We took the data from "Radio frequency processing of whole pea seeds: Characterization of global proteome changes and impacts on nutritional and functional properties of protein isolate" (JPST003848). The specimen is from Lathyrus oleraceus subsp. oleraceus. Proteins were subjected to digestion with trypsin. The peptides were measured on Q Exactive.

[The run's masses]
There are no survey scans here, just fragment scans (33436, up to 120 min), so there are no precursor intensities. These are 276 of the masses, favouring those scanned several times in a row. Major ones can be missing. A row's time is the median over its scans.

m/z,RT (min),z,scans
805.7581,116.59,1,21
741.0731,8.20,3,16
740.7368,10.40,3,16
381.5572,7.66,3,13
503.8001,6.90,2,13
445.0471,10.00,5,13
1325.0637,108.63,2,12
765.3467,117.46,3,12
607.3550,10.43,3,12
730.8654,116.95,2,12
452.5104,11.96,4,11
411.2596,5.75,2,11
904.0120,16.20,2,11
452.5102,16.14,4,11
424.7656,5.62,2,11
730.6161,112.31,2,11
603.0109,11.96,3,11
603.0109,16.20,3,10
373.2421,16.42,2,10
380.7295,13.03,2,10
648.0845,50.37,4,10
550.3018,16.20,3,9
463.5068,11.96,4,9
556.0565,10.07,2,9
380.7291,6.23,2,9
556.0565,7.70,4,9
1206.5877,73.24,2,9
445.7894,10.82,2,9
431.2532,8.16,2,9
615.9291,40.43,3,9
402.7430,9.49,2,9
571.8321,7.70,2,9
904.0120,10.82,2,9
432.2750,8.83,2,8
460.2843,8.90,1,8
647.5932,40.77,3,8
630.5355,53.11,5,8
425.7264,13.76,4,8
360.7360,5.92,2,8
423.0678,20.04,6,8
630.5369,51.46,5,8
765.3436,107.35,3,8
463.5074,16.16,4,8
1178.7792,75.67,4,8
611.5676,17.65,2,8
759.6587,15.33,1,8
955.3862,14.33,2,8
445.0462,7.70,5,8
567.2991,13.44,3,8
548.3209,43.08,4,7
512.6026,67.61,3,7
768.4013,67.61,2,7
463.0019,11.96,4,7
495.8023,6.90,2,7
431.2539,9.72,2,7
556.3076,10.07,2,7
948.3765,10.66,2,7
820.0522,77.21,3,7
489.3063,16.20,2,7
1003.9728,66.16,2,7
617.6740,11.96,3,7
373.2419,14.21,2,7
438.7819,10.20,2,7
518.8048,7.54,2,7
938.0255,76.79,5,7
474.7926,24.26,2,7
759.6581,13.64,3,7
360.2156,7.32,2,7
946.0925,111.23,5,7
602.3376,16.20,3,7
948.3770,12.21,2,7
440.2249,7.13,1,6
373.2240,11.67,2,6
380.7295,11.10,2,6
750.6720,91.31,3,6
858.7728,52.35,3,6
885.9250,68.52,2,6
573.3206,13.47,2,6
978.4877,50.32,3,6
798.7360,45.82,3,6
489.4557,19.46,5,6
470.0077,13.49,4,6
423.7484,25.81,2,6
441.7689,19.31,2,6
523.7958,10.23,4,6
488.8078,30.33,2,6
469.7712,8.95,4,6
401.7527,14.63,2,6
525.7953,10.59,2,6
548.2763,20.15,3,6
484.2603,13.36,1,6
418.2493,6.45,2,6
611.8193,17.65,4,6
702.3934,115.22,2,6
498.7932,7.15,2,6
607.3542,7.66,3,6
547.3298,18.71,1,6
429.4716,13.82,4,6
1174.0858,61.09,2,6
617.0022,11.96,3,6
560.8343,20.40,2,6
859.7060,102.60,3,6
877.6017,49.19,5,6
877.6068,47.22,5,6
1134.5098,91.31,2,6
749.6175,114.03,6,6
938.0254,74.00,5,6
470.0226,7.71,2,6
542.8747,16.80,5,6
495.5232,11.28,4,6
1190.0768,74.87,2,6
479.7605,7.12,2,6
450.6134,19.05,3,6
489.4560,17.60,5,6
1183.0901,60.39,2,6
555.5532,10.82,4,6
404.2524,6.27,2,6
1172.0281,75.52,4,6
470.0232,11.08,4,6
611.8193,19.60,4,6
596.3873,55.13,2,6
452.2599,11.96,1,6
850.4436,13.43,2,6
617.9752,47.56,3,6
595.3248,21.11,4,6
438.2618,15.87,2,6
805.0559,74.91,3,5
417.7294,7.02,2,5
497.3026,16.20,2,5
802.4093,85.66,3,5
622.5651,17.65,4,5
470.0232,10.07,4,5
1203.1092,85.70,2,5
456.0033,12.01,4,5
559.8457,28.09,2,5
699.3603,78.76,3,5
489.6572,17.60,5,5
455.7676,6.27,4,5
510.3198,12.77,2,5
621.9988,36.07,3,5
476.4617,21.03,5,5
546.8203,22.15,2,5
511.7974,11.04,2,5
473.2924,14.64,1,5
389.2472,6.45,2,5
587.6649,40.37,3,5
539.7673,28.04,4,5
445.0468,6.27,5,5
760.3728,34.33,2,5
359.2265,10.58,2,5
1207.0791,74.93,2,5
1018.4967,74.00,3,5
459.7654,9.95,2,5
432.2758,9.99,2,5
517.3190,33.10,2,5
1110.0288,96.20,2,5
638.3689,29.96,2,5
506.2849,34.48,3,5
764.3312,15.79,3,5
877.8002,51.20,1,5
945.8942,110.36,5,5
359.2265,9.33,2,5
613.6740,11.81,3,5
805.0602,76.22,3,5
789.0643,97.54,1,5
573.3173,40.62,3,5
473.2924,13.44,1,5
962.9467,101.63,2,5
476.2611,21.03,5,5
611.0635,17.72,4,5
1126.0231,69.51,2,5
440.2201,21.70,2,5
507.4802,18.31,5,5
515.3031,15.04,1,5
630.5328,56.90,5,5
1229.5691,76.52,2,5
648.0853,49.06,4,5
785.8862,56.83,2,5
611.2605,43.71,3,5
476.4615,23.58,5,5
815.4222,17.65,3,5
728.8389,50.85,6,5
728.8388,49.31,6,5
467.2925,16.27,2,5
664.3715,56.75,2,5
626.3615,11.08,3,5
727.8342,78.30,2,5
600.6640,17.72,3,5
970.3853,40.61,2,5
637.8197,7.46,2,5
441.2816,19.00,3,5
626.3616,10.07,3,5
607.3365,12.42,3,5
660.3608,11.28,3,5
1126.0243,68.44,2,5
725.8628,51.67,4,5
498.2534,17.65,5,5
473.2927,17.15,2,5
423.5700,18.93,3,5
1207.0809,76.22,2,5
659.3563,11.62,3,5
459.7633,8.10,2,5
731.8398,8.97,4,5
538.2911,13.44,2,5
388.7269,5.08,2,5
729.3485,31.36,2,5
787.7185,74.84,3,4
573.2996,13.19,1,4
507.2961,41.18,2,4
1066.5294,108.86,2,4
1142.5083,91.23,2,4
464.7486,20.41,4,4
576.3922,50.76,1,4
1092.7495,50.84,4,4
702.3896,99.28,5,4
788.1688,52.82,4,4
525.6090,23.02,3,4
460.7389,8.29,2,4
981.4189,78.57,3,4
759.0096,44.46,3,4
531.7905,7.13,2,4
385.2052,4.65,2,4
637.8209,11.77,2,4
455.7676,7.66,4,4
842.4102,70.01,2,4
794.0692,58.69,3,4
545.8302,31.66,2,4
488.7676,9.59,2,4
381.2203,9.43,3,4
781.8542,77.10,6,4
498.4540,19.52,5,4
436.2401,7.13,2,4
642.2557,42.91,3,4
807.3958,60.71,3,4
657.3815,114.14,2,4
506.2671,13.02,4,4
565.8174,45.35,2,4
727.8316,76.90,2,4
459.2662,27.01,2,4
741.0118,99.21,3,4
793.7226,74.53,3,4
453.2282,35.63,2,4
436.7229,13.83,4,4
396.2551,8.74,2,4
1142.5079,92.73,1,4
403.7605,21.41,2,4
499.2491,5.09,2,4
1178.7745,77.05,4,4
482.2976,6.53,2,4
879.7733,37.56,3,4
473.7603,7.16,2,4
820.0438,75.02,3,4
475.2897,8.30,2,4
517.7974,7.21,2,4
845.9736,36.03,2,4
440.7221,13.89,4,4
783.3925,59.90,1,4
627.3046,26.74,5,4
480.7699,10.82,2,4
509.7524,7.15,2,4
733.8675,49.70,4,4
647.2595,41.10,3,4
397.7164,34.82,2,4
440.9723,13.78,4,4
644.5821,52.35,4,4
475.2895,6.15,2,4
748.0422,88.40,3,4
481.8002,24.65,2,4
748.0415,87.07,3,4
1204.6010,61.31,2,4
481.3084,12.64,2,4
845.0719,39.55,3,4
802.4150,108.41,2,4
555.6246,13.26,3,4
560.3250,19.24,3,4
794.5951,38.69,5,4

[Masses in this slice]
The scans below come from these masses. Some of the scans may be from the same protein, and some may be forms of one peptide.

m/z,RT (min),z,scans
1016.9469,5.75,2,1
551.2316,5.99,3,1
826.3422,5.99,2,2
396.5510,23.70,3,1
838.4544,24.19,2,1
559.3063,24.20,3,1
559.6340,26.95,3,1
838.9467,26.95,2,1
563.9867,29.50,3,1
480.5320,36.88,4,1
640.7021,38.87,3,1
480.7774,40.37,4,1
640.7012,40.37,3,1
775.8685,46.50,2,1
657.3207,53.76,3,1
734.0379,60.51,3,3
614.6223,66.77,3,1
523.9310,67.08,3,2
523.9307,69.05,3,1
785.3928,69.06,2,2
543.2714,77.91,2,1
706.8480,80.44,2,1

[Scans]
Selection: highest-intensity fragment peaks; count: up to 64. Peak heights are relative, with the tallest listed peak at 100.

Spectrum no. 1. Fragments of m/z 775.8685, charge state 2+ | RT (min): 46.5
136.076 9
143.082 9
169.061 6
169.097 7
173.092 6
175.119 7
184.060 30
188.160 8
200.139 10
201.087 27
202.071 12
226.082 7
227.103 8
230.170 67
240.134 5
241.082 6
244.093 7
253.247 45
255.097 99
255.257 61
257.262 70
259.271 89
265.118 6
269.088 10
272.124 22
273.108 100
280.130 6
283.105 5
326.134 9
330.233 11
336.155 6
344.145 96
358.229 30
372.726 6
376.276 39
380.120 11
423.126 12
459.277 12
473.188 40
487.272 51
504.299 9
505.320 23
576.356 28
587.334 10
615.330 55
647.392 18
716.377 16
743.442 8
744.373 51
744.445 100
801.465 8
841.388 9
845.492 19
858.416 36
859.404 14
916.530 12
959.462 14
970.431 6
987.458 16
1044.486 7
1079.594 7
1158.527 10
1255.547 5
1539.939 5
Best match: [+229.1629]-QEQENEGNNIF (confident, 99%)
Fragment ions:
b1	358.229
b2	487.272
b3	615.330
b4	744.373
b5	858.416
b6	987.458
b7	1044.486
b8	1158.527
b5-NH3	841.388
b6-NH3	970.431
b9-NH3	1255.547
a1	330.233
a2	459.277
a3	587.334
a4	716.377
a6	959.462
whole tag	230.170

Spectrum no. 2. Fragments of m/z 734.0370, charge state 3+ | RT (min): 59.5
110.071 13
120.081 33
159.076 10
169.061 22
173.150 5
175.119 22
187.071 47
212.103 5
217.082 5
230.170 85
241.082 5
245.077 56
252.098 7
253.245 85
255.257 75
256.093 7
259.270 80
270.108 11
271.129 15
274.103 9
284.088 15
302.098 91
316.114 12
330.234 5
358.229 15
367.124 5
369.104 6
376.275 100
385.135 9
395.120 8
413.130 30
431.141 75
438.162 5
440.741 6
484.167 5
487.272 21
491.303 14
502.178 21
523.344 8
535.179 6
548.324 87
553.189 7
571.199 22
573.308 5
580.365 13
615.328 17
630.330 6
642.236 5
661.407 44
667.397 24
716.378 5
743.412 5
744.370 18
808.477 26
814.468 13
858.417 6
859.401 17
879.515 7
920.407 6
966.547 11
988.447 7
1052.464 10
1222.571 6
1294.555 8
Relative to scan 1, the neutral mass is about 649.37 Da heavier. Shared peaks include scan 1's b1, b2, b3 and b4.
Best match: [+229.1629]-QEQEN[+0.9840]EGNNIFSGFK[+229.1629] (probable, 90%)
Fragment ions:
y1	376.275
y2	523.344
y3	580.365
y4	667.397
y5	814.468
b1	358.229
b2	487.272
b3	615.328
b4	744.370
b5	859.401
b6	988.447
a1	330.234
a4	716.378
N[+0.9840]EG-H2O internal	284.088
N[+0.9840]EG internal	302.098
EN[+0.9840]EG internal	431.141
EQEN[+0.9840] internal	502.178
imm F	120.081
whole tag	230.170

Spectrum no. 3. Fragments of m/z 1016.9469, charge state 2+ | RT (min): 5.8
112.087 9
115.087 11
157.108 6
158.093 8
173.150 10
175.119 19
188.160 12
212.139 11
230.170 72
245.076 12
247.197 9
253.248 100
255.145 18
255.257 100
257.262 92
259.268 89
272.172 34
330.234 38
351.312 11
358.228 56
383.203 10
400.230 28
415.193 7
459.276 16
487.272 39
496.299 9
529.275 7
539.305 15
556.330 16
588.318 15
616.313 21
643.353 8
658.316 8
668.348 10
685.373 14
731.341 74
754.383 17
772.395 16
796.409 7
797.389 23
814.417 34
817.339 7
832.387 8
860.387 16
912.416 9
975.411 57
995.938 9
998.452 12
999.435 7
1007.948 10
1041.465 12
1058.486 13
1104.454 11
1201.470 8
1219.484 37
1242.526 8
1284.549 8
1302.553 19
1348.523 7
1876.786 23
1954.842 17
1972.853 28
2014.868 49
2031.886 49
Best match: [+229.1629]-QEEDEDEDEERQPR (confident, 99%)
Fragment ions:
y1	175.119
y2	272.172
y3	400.230
y4	556.330
y5	685.373
y6	814.417
y8	1058.486
y10	1302.553
b1	358.228
b2	487.272
b3	616.313
b4	731.341
b5	860.387
b6	975.411
b7	1104.454
b8	1219.484
b9	1348.523
b11++	817.339
y1-H2O	157.108
y1-NH3	158.093
y2-NH3	255.145
y3-NH3	383.203
y4-NH3	539.305
y5-NH3	668.348
y6-H2O	796.409
y6-NH3	797.389
y7-NH3	912.416
y8-NH3	1041.465
y10-H2O	1284.549
b8-H2O	1201.470
a1	330.234
a2	459.276
a3	588.318
a5	832.387
precursor-H2O++	1007.948
ED internal	245.076
EER internal	415.193
imm R-NH3	112.087
whole tag	230.170

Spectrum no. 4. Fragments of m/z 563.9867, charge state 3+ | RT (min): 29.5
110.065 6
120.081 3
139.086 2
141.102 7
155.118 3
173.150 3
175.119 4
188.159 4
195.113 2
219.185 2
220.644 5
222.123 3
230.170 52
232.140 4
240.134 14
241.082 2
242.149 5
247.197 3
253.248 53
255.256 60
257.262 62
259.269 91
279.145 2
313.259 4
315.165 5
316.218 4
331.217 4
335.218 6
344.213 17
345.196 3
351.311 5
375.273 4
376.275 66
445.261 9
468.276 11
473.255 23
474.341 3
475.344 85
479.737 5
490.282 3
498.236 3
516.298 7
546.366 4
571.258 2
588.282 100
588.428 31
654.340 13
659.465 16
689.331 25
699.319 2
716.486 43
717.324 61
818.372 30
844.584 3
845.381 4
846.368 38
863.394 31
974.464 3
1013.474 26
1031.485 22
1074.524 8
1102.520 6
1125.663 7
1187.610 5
Best match: NEDEEK[+229.1629]GAIVK[+229.1629] (confident, 99%)
Fragment ions:
y1	376.275
y2	475.344
y3	588.428
y4	659.465
y5	716.486
b6	974.464
b7	1031.485
b8	1102.520
b7-H2O	1013.474
a8	1074.524
GAI internal	242.149
whole tag	230.170

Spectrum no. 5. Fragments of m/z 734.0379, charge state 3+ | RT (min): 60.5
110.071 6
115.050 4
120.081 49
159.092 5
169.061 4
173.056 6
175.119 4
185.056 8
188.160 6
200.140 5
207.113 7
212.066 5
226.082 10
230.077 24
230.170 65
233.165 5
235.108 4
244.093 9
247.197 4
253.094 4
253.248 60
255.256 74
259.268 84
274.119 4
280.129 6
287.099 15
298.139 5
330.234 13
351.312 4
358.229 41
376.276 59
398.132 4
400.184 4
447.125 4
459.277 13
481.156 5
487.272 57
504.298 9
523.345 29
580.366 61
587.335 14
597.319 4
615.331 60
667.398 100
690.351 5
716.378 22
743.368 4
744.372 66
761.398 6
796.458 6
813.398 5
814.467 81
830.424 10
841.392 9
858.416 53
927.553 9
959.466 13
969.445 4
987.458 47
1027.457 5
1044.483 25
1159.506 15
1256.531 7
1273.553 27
The same precursor as scan 2. A modification may sit on another residue here, which would move the fragments between the two sites. Shared peaks include scan 2's b2, b3, b4, y1, y2, y3, y4 and y5.
Best match: [+229.1629]-QEQENEGN[+0.9840]NIFSGFK[+229.1629] (probable, 95%); alternatively [+229.1629]-QEQENEGNN[+0.9840]IFSGFK[+229.1629] (unlikely, 5%)
Same sequence; the site is what is uncertain.
Fragment ions (top candidate):
y1	376.276
y2	523.345
y3	580.366
y4	667.398
y5	814.467
y6	927.553
b1	358.229
b2	487.272
b3	615.331
b4	744.372
b5	858.416
b6	987.458
b7	1044.483
b8	1159.506
b9	1273.553
y5-H2O	796.458
b3-H2O	597.319
b5-NH3	841.392
b6-H2O	969.445
b7-NH3	1027.457
b9-NH3	1256.531
a1	330.234
a2	459.277
a3	587.335
a4	716.378
a5	830.424
a6	959.466
GN[+0.9840] internal	173.056
FS-CO internal	207.113
EN-H2O internal	226.082
N[+0.9840]N internal	230.077
FS internal	235.108
EN internal	244.093
GN[+0.9840]N internal	287.099
GN[+0.9840]NI internal	400.184
imm F	120.081
whole tag	230.170

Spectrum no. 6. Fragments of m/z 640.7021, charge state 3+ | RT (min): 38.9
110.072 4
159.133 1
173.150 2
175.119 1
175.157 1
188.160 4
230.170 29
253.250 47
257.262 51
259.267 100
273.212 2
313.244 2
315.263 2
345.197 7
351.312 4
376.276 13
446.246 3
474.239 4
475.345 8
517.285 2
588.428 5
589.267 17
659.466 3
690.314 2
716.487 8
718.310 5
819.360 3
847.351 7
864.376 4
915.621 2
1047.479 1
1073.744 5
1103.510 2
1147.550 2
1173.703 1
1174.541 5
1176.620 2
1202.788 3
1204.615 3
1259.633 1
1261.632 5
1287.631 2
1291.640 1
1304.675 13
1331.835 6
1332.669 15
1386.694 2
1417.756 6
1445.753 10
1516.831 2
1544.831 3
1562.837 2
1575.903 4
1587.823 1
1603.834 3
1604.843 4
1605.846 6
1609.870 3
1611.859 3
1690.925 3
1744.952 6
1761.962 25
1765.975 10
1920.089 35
Against scan 4, the neutral mass is about 230.15 Da heavier. The peaks in common include that scan's y1, y2, y3, y4 and y5. Shifted by that mass: scan 4's b6 to 1204.615, b7 to 1261.632, b8 to 1332.669.
Best match: [+229.1629]-N[+0.9840]EDEEK[+229.1629]GAIVK[+229.1629] (confident, 99%)
Fragment ions:
y1	376.276
y2	475.345
y3	588.428
y4	659.466
y5	716.487
y6	1073.744
y7	1202.788
y8	1331.835
y10	1575.903
b1	345.197
b2	474.239
b3	589.267
b4	718.310
b5	847.351
b6	1204.615
b7	1261.632
b8	1332.669
b9	1445.753
b10	1544.831
a2	446.246
a4	690.314
a5	819.360
a6	1176.620
a8	1304.675
a9	1417.756
a10	1516.831
precursor	1920.089
whole tag	230.170

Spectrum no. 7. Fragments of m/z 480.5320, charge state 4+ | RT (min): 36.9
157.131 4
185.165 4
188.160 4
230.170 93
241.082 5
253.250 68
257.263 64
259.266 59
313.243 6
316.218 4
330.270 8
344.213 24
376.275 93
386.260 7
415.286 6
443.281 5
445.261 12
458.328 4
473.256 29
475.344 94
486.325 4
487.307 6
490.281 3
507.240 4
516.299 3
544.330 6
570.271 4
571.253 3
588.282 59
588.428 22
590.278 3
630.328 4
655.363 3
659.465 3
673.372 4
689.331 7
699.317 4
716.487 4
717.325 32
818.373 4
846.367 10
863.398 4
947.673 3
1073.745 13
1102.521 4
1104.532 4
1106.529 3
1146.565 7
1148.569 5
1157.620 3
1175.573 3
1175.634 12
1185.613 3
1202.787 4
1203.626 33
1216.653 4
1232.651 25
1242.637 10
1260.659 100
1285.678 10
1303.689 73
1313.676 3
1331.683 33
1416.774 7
Relative to scan 4, the neutral mass is about 229.16 Da heavier. Recurring here: that scan's y1, y2, y3, y4 and y5. Moved by the same mass: that scan's b6 to 1203.626, b8 to 1331.683.
Best match: [+229.1629]-NEDEEK[+229.1629]GAIVK[+229.1629] (confident, 99%)
Fragment ions:
y1	376.275
y2	475.344
y3	588.428
y4	659.465
y5	716.487
y6	1073.745
y7	1202.787
b1	344.213
b2	473.256
b3	588.282
b4	717.325
b5	846.367
b6	1203.626
b8	1331.683
b3-H2O	570.271
b3-NH3	571.253
b4-H2O	699.317
b6-H2O	1185.613
b7-H2O	1242.637
b8-H2O	1313.676
a1	316.218
a2	445.261
a4	689.331
a5	818.373
a6	1175.634
a8	1303.689
K[+229.1629]G internal	415.286
K[+229.1629]GA internal	486.325
EK[+229.1629] internal	487.307
EK[+229.1629]G internal	544.330
EEK[+229.1629]G internal	673.372
whole tag	230.170

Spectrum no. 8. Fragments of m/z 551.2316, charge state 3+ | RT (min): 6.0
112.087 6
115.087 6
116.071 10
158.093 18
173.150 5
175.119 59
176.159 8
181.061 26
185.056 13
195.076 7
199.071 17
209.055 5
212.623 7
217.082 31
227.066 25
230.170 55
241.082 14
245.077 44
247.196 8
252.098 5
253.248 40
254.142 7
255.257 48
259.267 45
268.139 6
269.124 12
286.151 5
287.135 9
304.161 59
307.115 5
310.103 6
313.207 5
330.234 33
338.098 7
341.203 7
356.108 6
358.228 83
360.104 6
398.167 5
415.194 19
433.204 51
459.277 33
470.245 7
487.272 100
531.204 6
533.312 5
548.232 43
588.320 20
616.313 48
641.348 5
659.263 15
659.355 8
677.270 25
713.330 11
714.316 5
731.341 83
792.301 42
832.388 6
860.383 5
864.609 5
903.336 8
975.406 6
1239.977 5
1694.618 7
Against scan 3, this peptide measures about 381.21 Da lighter. The peaks in common include that scan's b1, b2, b3, b4, b5, b6 and y1. Shifted by that mass: that scan's y5 to 304.161 (y2 here), y6 to 433.204 (y3 here), y8 to 677.270 (y5 here).
Best match: [+229.1629]-QEEDEDEDEER (confident, 99%)
Fragment ions:
y1	175.119
y2	304.161
y3	433.204
y4	548.232
y5	677.270
y6	792.301
b1	358.228
b2	487.272
b3	616.313
b4	731.341
b5	860.383
b6	975.406
y1-NH3	158.093
y2-H2O	286.151
y2-NH3	287.135
y3-H2O	415.194
y4-NH3	531.204
y5-H2O	659.263
y7-H2O	903.336
b2-NH3	470.245
b4-H2O	713.330
b4-NH3	714.316
a1	330.234
a2	459.277
a3	588.320
a5	832.388
ED-CO internal	217.082
ED-H2O internal	227.066
ED internal	245.077
DED internal	360.104
imm R-NH3	112.087
whole tag	230.170

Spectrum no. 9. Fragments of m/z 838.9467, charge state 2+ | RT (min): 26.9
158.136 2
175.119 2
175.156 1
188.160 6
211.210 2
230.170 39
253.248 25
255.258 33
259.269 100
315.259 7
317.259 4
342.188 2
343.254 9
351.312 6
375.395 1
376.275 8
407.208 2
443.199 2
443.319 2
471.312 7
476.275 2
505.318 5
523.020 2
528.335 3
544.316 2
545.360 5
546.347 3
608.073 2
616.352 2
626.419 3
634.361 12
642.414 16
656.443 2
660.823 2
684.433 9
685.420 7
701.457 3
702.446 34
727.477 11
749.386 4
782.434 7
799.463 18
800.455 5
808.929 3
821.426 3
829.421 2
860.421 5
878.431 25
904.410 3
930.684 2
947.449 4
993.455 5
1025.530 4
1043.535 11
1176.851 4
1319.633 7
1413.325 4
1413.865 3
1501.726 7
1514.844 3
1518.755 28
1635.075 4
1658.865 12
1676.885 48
Best match: [+229.1629]-LQGRN[+0.9840]EDEEK[+229.1629] (confident, 99%)
Fragment ions:
y1	376.275
y2	505.318
y3	634.361
y4	749.386
y5	878.431
y6	993.455
b1	343.254
b2	471.312
b3	528.335
b4	684.433
b5	799.463
b7	1043.535
y3-H2O	616.352
y5-H2O	860.421
b5-NH3	782.434
b7-H2O	1025.530
a1	315.259
a2	443.319
a4	656.443
precursor	1676.885
QGR internal	342.188
whole tag	230.170

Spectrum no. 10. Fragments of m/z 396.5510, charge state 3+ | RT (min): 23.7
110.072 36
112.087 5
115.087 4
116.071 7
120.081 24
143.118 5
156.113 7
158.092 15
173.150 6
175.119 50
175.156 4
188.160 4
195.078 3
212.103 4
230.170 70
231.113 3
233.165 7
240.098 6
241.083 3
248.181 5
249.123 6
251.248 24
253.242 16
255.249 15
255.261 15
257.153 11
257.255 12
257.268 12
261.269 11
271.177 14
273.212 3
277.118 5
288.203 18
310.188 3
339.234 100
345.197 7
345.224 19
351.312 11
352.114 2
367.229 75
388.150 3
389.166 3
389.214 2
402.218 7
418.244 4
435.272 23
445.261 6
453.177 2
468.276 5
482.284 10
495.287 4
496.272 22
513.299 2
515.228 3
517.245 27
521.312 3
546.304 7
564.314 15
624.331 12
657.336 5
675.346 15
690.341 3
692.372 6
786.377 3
Best match: [+229.1629]-HEQEFLR (confident, 99%)
Fragment ions:
y1	175.119
y2	288.203
y3	435.272
y4	564.314
y5	692.372
b1	367.229
b2	496.272
b3	624.331
y1-NH3	158.092
y2-NH3	271.177
y3-NH3	418.244
y4-H2O	546.304
y5-NH3	675.346
a1	339.234
a2	468.276
EF-CO internal	249.123
EF internal	277.118
imm H	110.072
imm R-NH3	112.087
imm F	120.081
whole tag	230.170

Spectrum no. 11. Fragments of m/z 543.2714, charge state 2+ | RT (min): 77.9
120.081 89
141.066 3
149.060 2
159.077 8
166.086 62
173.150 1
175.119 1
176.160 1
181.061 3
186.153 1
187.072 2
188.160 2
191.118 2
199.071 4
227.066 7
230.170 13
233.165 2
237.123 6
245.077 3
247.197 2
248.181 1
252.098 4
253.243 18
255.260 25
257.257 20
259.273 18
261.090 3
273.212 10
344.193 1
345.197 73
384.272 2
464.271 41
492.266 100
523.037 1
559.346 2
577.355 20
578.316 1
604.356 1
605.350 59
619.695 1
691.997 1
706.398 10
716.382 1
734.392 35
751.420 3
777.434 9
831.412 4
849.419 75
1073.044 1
Best match: [+229.1629]-DFLEDAF (confident, 98%)
Fragment ions:
y1	166.086
y2	237.123
b1	345.197
b2	492.266
b3	605.350
b4	734.392
b5	849.419
b4-H2O	716.382
b5-H2O	831.412
a2	464.271
a3	577.355
a4	706.398
DA-CO internal	159.077
DA internal	187.072
ED-H2O internal	227.066
ED internal	245.077
imm F	120.081
whole tag	230.170

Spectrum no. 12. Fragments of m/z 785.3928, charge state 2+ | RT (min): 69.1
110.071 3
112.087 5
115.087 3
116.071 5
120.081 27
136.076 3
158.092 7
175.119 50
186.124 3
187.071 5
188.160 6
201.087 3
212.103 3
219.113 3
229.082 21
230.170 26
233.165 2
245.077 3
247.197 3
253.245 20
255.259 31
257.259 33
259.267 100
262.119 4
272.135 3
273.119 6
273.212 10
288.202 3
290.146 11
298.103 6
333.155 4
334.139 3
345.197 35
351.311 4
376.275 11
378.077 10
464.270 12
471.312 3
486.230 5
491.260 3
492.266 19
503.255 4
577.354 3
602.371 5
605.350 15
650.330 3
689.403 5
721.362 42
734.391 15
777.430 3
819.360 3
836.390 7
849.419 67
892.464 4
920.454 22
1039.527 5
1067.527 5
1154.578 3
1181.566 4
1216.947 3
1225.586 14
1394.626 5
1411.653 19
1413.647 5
Compared with scan 11, the neutral mass is about 484.24 Da heavier. Recurring here: scan 11's b1, b2, b3, b4 and b5. Moved by the same mass: scan 11's y1 to 650.330 (y5 here), y2 to 721.362 (y6 here).
Best match: [+229.1629]-DFLEDAFNVN[+0.9840]R (confident, 99%)
Fragment ions:
y1	175.119
y2	290.146
y4	503.255
y5	650.330
y6	721.362
y7	836.390
y10	1225.586
b1	345.197
b2	492.266
b3	605.350
b4	734.391
b5	849.419
b6	920.454
b7	1067.527
b8	1181.566
y1-NH3	158.092
y2-H2O	272.135
y2-NH3	273.119
y4-NH3	486.230
y7-NH3	819.360
a2	464.270
a3	577.354
a6	892.464
a7	1039.527
DA internal	187.071
AF internal	219.113
ED internal	245.077
FN internal	262.119
AFN internal	333.155
DAF internal	334.139
imm R-NH3	112.087
imm F	120.081
whole tag	230.170

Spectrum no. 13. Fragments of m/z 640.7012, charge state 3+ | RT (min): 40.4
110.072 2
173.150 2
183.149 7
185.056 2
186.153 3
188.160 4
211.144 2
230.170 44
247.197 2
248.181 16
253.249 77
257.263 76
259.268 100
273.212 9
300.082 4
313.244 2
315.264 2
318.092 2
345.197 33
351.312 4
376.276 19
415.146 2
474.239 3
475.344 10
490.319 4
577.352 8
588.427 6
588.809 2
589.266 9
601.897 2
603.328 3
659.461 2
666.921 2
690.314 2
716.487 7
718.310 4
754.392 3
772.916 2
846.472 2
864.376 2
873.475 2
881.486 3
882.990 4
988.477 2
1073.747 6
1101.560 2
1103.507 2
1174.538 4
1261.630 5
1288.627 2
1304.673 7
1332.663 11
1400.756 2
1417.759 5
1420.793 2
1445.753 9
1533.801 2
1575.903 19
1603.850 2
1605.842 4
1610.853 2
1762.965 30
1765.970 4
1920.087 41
The same precursor as scan 6, but 2 min later. The peaks in common include scan 6's b9, y1, y2, y3, y4, y5, y6 and y10.
Best match: [+229.1629]-N[+0.9840]EDEEK[+229.1629]GAIVK[+229.1629] (confident, 99%)
Fragment ions:
y1	376.276
y2	475.344
y3	588.427
y4	659.461
y5	716.487
y6	1073.747
y7++	601.897
y10	1575.903
b1	345.197
b2	474.239
b3	589.266
b4	718.310
b7	1261.630
b8	1332.663
b9	1445.753
b10++	772.916
a4	690.314
a8	1304.673
a9	1417.759
precursor	1920.087
whole tag	230.170

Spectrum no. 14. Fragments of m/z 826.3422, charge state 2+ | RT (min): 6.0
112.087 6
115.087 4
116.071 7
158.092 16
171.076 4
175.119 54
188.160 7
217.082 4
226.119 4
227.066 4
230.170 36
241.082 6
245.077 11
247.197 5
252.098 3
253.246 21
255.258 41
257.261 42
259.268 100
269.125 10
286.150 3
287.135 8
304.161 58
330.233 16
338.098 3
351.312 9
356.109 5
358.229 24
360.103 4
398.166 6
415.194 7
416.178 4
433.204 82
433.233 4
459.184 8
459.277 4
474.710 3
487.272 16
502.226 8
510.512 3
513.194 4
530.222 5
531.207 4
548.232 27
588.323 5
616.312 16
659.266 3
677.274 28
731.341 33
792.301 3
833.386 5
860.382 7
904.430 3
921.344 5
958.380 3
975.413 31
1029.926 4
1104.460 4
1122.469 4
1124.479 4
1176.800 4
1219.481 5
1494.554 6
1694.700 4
Same neutral mass as scan 8, in a different charge state and at about the same time. The peaks in common include scan 8's b5, b6, y1, y2, y3, y4, y5 and y6.
Best match: [+229.1629]-QEEDEDEDEER (confident, 99%)
Fragment ions:
y1	175.119
y2	304.161
y3	433.204
y4	548.232
y5	677.274
y6	792.301
y7	921.344
b1	358.229
b2	487.272
b3	616.312
b4	731.341
b5	860.382
b6	975.413
b7	1104.460
b8	1219.481
y1-NH3	158.092
y2-H2O	286.150
y2-NH3	287.135
y3-H2O	415.194
y3-NH3	416.178
y4-H2O	530.222
y4-NH3	531.207
y5-H2O	659.266
b6-NH3	958.380
a1	330.233
a2	459.277
a3	588.323
ED-CO internal	217.082
ED-H2O internal	227.066
ED internal	245.077
DED internal	360.103
imm R-NH3	112.087
whole tag	230.170

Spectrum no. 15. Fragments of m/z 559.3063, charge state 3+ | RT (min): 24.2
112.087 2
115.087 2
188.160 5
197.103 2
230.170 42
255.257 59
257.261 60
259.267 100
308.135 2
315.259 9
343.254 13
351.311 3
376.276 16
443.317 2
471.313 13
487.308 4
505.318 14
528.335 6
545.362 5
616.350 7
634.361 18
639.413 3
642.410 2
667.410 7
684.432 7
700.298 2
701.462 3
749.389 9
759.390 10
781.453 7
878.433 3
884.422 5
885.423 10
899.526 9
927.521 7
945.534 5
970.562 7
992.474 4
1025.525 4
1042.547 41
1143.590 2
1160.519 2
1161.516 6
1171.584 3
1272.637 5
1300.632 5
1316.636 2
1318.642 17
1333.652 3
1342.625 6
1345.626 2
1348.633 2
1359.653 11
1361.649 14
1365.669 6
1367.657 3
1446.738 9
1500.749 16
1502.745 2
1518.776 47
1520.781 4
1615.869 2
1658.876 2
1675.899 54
Against scan 9, this peptide measures about 0.98 Da lighter. Shared peaks include that scan's b2, b3, b4, y1, y2, y3, y4 and y5. Shifted by that mass: scan 9's b7 to 1042.547, y6 to 992.474.
Best match: [+229.1629]-LQGRNEDEEK[+229.1629] (confident, 99%)
Fragment ions:
y1	376.276
y2	505.318
y3	634.361
y4	749.389
y5	878.433
y6	992.474
y9	1333.652
b1	343.254
b2	471.313
b3	528.335
b4	684.432
b6	927.521
b7	1042.547
b8	1171.584
b9	1300.632
y2-H2O	487.308
y3-H2O	616.350
y9-NH3	1316.636
b4-NH3	667.410
b5-NH3	781.453
b7-NH3	1025.525
a1	315.259
a2	443.317
a6	899.526
a8	1143.590
a9	1272.637
precursor	1675.899
imm R-NH3	112.087
whole tag	230.170

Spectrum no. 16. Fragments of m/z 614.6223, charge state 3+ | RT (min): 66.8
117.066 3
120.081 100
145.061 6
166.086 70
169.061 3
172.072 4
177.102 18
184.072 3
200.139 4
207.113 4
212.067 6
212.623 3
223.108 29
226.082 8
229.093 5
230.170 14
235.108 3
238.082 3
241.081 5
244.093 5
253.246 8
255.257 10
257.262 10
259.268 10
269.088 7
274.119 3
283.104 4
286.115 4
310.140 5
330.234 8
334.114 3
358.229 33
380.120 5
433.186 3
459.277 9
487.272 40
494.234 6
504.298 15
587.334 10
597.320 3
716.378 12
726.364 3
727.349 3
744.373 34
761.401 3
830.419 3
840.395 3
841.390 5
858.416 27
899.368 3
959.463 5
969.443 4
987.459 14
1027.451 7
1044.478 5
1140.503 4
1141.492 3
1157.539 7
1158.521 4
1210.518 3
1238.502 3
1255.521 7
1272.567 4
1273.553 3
Compared with scan 1, the neutral mass is about 291.12 Da heavier. Shared peaks include scan 1's b1, b2, b4, b5, b6, b7 and b8.
Best match: [+229.1629]-QEQENEGNNIFSGF (confident, 99%)
Fragment ions:
y1	166.086
y2	223.108
y3	310.140
b1	358.229
b2	487.272
b4	744.373
b5	858.416
b6	987.459
b7	1044.478
b8	1158.521
b9	1272.567
b3-H2O	597.320
b4-H2O	726.364
b4-NH3	727.349
b5-NH3	841.390
b6-H2O	969.443
b7-NH3	1027.451
b8-H2O	1140.503
b8-NH3	1141.492
a1	330.234
a2	459.277
a3	587.334
a4	716.378
a5	830.419
a6	959.463
SG-CO internal	117.066
SG internal	145.061
GN internal	172.072
FS-CO internal	207.113
EN-H2O internal	226.082
NN internal	229.093
FS internal	235.108
EN internal	244.093
GNN internal	286.115
imm F	120.081
whole tag	230.170

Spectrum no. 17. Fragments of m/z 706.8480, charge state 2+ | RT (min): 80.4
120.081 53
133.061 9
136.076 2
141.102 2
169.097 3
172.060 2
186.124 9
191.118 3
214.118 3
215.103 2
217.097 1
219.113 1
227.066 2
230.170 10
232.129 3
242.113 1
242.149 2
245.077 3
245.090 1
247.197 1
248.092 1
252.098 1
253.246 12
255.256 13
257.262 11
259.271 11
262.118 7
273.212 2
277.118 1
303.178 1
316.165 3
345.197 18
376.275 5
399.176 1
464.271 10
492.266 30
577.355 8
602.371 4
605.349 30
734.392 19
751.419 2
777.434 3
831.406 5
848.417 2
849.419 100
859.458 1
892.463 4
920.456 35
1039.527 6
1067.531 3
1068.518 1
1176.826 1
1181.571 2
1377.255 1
Compared with scan 11, this peptide measures about 327.15 Da heavier. The peaks in common include that scan's b1, b2, b3, b4 and b5.
Best match: [+229.1629]-DFLEDAFNVN (confident, 99%)
Fragment ions:
y1	133.061
y2	232.129
b1	345.197
b2	492.266
b3	605.349
b4	734.392
b5	849.419
b6	920.456
b7	1067.531
b8	1181.571
y2-H2O	214.118
y2-NH3	215.103
b5-H2O	831.406
a2	464.271
a3	577.355
a6	892.463
a7	1039.527
AF-CO internal	191.118
AF internal	219.113
ED-H2O internal	227.066
ED internal	245.077
FN internal	262.118
imm F	120.081
whole tag	230.170

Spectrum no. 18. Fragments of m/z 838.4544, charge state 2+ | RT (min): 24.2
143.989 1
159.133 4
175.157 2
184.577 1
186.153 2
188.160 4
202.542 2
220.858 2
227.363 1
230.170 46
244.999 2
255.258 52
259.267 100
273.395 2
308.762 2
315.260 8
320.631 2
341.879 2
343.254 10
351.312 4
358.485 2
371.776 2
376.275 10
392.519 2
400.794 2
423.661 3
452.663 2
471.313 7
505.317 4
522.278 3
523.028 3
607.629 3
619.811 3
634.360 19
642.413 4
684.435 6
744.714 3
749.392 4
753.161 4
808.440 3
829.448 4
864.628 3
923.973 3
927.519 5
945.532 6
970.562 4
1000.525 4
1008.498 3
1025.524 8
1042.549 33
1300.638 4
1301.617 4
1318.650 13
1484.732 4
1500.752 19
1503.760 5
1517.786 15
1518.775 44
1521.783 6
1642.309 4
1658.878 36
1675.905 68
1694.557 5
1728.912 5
The same neutral mass as scan 15, in a different charge state and at about the same time. Shared peaks include that scan's b4, b6, b7, b9, y1, y2, y3 and y4.
Best match: [+229.1629]-LQGRNEDEEK[+229.1629] (confident, 99%)
Fragment ions:
y1	376.275
y2	505.317
y3	634.360
y4	749.392
b1	343.254
b2	471.313
b4	684.435
b6	927.519
b7	1042.549
b9	1300.638
b7-NH3	1025.524
a1	315.260
precursor-H2O++	829.448
precursor	1675.905
whole tag	230.170

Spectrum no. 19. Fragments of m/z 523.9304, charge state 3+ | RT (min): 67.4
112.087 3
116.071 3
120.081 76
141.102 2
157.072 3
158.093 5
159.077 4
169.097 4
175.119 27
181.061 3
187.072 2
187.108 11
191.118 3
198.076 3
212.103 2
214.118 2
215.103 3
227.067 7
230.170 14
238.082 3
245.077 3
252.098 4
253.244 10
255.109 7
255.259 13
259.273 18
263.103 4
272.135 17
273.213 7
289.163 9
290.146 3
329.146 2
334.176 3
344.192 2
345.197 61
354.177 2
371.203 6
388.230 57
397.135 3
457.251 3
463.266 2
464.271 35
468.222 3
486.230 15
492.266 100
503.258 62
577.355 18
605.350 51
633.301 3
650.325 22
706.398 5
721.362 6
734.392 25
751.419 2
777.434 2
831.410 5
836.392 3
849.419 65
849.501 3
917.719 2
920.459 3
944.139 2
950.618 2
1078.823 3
Same neutral mass as scan 12, at another charge, but 2 min earlier. A modification may sit on another residue here, which would move the fragments between the two sites. Shared peaks include that scan's b4, b5, b6, y1, y4, y5, y6 and y7.
Best match: [+229.1629]-DFLEDAFN[+0.9840]VNR (confident, 99%)
Fragment ions:
y1	175.119
y2	289.163
y3	388.230
y4	503.258
y5	650.325
y6	721.362
y7	836.392
b1	345.197
b2	492.266
b3	605.350
b4	734.392
b5	849.419
b6	920.459
y1-NH3	158.093
y2-NH3	272.135
y3-NH3	371.203
y4-NH3	486.230
y5-NH3	633.301
b5-H2O	831.410
a2	464.271
a3	577.355
a4	706.398
DA-CO internal	159.077
DA internal	187.072
N[+0.9840]V-CO internal	187.108
VN internal	214.118
N[+0.9840]V internal	215.103
ED-H2O internal	227.067
ED internal	245.077
FN[+0.9840] internal	263.103
N[+0.9840]VN internal	329.146
imm R-NH3	112.087
imm F	120.081
whole tag	230.170

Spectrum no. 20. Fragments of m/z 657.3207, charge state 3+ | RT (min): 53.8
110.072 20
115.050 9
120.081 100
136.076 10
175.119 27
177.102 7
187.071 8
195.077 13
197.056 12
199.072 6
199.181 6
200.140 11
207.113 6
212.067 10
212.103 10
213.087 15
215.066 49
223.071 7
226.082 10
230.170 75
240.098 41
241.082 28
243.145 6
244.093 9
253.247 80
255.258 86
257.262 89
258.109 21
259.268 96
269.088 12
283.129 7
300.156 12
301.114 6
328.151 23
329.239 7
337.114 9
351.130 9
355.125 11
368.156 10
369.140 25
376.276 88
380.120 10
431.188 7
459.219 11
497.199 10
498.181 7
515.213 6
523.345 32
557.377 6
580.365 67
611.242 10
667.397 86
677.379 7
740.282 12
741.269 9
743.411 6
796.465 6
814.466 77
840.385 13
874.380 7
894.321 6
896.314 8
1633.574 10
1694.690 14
Relative to scan 2, the neutral mass is about 230.15 Da lighter. Shared peaks include scan 2's y1, y2, y3, y4 and y5.
Best match: QEQENEGNNIFSGFK[+229.1629] (confident, 99%)
Fragment ions:
y1	376.276
y2	523.345
y3	580.365
y4	667.397
y5	814.466
b2	258.109
b4	515.213
b2-H2O	240.098
b2-NH3	241.082
b3-H2O	368.156
b3-NH3	369.140
b4-H2O	497.199
b4-NH3	498.181
b5-H2O	611.242
b6-H2O	740.282
b6-NH3	741.269
EG internal	187.071
EN-H2O internal	226.082
EN internal	244.093
NEG internal	301.114
imm F	120.081
whole tag	230.170

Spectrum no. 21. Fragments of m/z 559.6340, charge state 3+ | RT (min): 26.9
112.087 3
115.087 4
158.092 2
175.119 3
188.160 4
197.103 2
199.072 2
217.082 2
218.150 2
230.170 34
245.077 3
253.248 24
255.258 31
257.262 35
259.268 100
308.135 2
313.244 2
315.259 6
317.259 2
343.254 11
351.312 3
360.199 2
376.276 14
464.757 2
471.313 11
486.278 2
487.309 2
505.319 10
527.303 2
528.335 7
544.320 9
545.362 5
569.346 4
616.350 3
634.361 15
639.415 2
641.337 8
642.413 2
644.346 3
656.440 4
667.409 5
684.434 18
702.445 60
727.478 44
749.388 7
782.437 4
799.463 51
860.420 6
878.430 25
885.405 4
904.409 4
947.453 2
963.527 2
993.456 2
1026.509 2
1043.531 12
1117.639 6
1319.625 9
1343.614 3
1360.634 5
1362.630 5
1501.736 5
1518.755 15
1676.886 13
Same neutral mass as scan 9, in a different charge state and at about the same time. Recurring here: that scan's b5, b7, y1, y2, y3, y4, y5 and y6.
Best match: [+229.1629]-LQGRN[+0.9840]EDEEK[+229.1629] (confident, 99%)
Fragment ions:
y1	376.276
y2	505.319
y3	634.361
y4	749.388
y5	878.430
y6	993.456
b1	343.254
b2	471.313
b3	528.335
b4	684.434
b5	799.463
b6++	464.757
b7	1043.531
y2-H2O	487.309
y3-H2O	616.350
y5-H2O	860.420
b4-NH3	667.409
b5-NH3	782.437
b7-NH3	1026.509
a1	315.259
a4	656.440
precursor	1676.886
imm R-NH3	112.087
whole tag	230.170

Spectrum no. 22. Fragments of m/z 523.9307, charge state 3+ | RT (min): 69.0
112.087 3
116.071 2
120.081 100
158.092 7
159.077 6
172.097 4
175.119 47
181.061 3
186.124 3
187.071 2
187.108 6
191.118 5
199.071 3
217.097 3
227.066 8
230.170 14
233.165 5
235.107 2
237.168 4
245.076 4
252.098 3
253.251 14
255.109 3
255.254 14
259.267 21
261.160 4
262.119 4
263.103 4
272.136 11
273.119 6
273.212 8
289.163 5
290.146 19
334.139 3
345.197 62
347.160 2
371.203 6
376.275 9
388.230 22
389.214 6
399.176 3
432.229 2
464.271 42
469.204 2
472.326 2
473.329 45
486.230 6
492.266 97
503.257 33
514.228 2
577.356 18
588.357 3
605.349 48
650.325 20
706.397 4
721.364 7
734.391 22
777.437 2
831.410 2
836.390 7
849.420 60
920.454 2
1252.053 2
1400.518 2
The same neutral mass as scan 12, at another charge and at about the same time. A modification may sit on another residue here, which would move the fragments between the two sites. The peaks in common include that scan's b4, b5, b6, y1, y4, y5, y6 and y7.
Best match: [+229.1629]-DFLEDAFN[+0.9840]VNR (likely, 65%); alternatively [+229.1629]-DFLEDAFNVN[+0.9840]R (unlikely, 35%)
Same sequence; the site is what is uncertain.
Fragment ions (top candidate):
y1	175.119
y2	289.163
y3	388.230
y4	503.257
y5	650.325
y6	721.364
y7	836.390
b1	345.197
b2	492.266
b3	605.349
b4	734.391
b5	849.420
b6	920.454
y1-NH3	158.092
y2-NH3	272.136
y3-NH3	371.203
y4-NH3	486.230
b5-H2O	831.410
a2	464.271
a3	577.356
a4	706.397
DA-CO internal	159.077
DA internal	187.071
ED-H2O internal	227.066
FL-CO internal	233.165
FN[+0.9840]-CO internal	235.107
ED internal	245.076
FL internal	261.160
FN[+0.9840] internal	263.103
DAF internal	334.139
imm R-NH3	112.087
imm F	120.081
whole tag	230.170

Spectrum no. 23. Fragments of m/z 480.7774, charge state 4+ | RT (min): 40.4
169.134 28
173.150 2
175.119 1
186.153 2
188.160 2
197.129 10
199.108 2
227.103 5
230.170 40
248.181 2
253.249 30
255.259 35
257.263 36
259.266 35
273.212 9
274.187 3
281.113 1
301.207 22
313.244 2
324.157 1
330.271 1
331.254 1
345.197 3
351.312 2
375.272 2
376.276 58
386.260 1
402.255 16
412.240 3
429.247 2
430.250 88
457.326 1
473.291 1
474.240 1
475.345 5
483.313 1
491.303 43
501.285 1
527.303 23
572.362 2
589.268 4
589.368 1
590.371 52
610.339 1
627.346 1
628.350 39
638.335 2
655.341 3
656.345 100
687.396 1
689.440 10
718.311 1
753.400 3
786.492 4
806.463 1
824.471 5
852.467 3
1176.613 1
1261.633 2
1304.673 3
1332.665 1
Same neutral mass as scan 13, at another charge and at about the same time. The peaks in common include that scan's b1, b2, b3, b4, b7, b8, y1 and y2.
Best match: [+229.1629]-N[+0.9840]EDEEK[+229.1629]GAIVK[+229.1629] (probable, 85%)
Fragment ions:
y1	376.276
y2	475.345
b1	345.197
b2	474.240
b3	589.268
b4	718.311
b7	1261.633
b8	1332.665
a8	1304.673
whole tag	230.170

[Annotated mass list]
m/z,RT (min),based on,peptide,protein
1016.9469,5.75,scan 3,[+229.1629]-QEEDEDEDEERQPR,LEGA2
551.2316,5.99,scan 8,[+229.1629]-QEEDEDEDEER,LEGA2
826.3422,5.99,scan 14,[+229.1629]-QEEDEDEDEER,LEGA2
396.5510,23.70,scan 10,[+229.1629]-HEQEFLR,LEGA2
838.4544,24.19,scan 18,[+229.1629]-LQGRNEDEEK[+229.1629],LEGA2 (or a close relative)
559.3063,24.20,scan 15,[+229.1629]-LQGRNEDEEK[+229.1629],LEGA2 (or a close relative)
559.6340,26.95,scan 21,[+229.1629]-LQGRN[+0.9840]EDEEK[+229.1629],LEGA2 (or a close relative)
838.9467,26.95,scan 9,[+229.1629]-LQGRN[+0.9840]EDEEK[+229.1629],LEGA2 (or a close relative)
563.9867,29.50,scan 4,NEDEEK[+229.1629]GAIVK[+229.1629],LEGA2 (or a close relative)
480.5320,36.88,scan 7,[+229.1629]-NEDEEK[+229.1629]GAIVK[+229.1629],LEGA2 (or a close relative)
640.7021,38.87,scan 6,[+229.1629]-N[+0.9840]EDEEK[+229.1629]GAIVK[+229.1629],LEGA2 (or a close relative)
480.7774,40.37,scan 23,[+229.1629]-N[+0.9840]EDEEK[+229.1629]GAIVK[+229.1629],LEGA2 (or a close relative)
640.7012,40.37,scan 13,[+229.1629]-N[+0.9840]EDEEK[+229.1629]GAIVK[+229.1629],LEGA2 (or a close relative)
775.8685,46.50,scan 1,[+229.1629]-QEQENEGNNIF,LEGA2 (or a close relative)
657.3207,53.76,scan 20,QEQENEGNNIFSGFK[+229.1629],LEGA2 (or a close relative)
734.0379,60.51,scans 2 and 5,[+229.1629]-QEQENEGN[+0.9840]NIFSGFK[+229.1629] (site uncertain),LEGA2 (or a close relative)
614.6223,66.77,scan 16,[+229.1629]-QEQENEGNNIFSGF,LEGA2 (or a close relative)
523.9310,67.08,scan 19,[+229.1629]-DFLEDAFN[+0.9840]VNR,LEGA2
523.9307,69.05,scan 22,[+229.1629]-DFLEDAFN[+0.9840]VNR (site uncertain),LEGA2
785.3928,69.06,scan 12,[+229.1629]-DFLEDAFNVN[+0.9840]R,LEGA2
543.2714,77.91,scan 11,[+229.1629]-DFLEDAF,LEGA2
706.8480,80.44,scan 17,[+229.1629]-DFLEDAFNVN,LEGA2

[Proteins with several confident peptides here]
- Scans 1, 2, 3, 4, 5, 6, 7, 8, 9, 10, 11, 12, 13, 14, 15, 16, 17, 18, 19, 20, 21, 22 and 23: 11 peptides of Legumin A2 (LEGA2, P15838). These scans cover residues 188-194, 203-217, 219-229, 235-249 and 272-285 of its 520 residues. 5 of the peptides could also come from a close relative.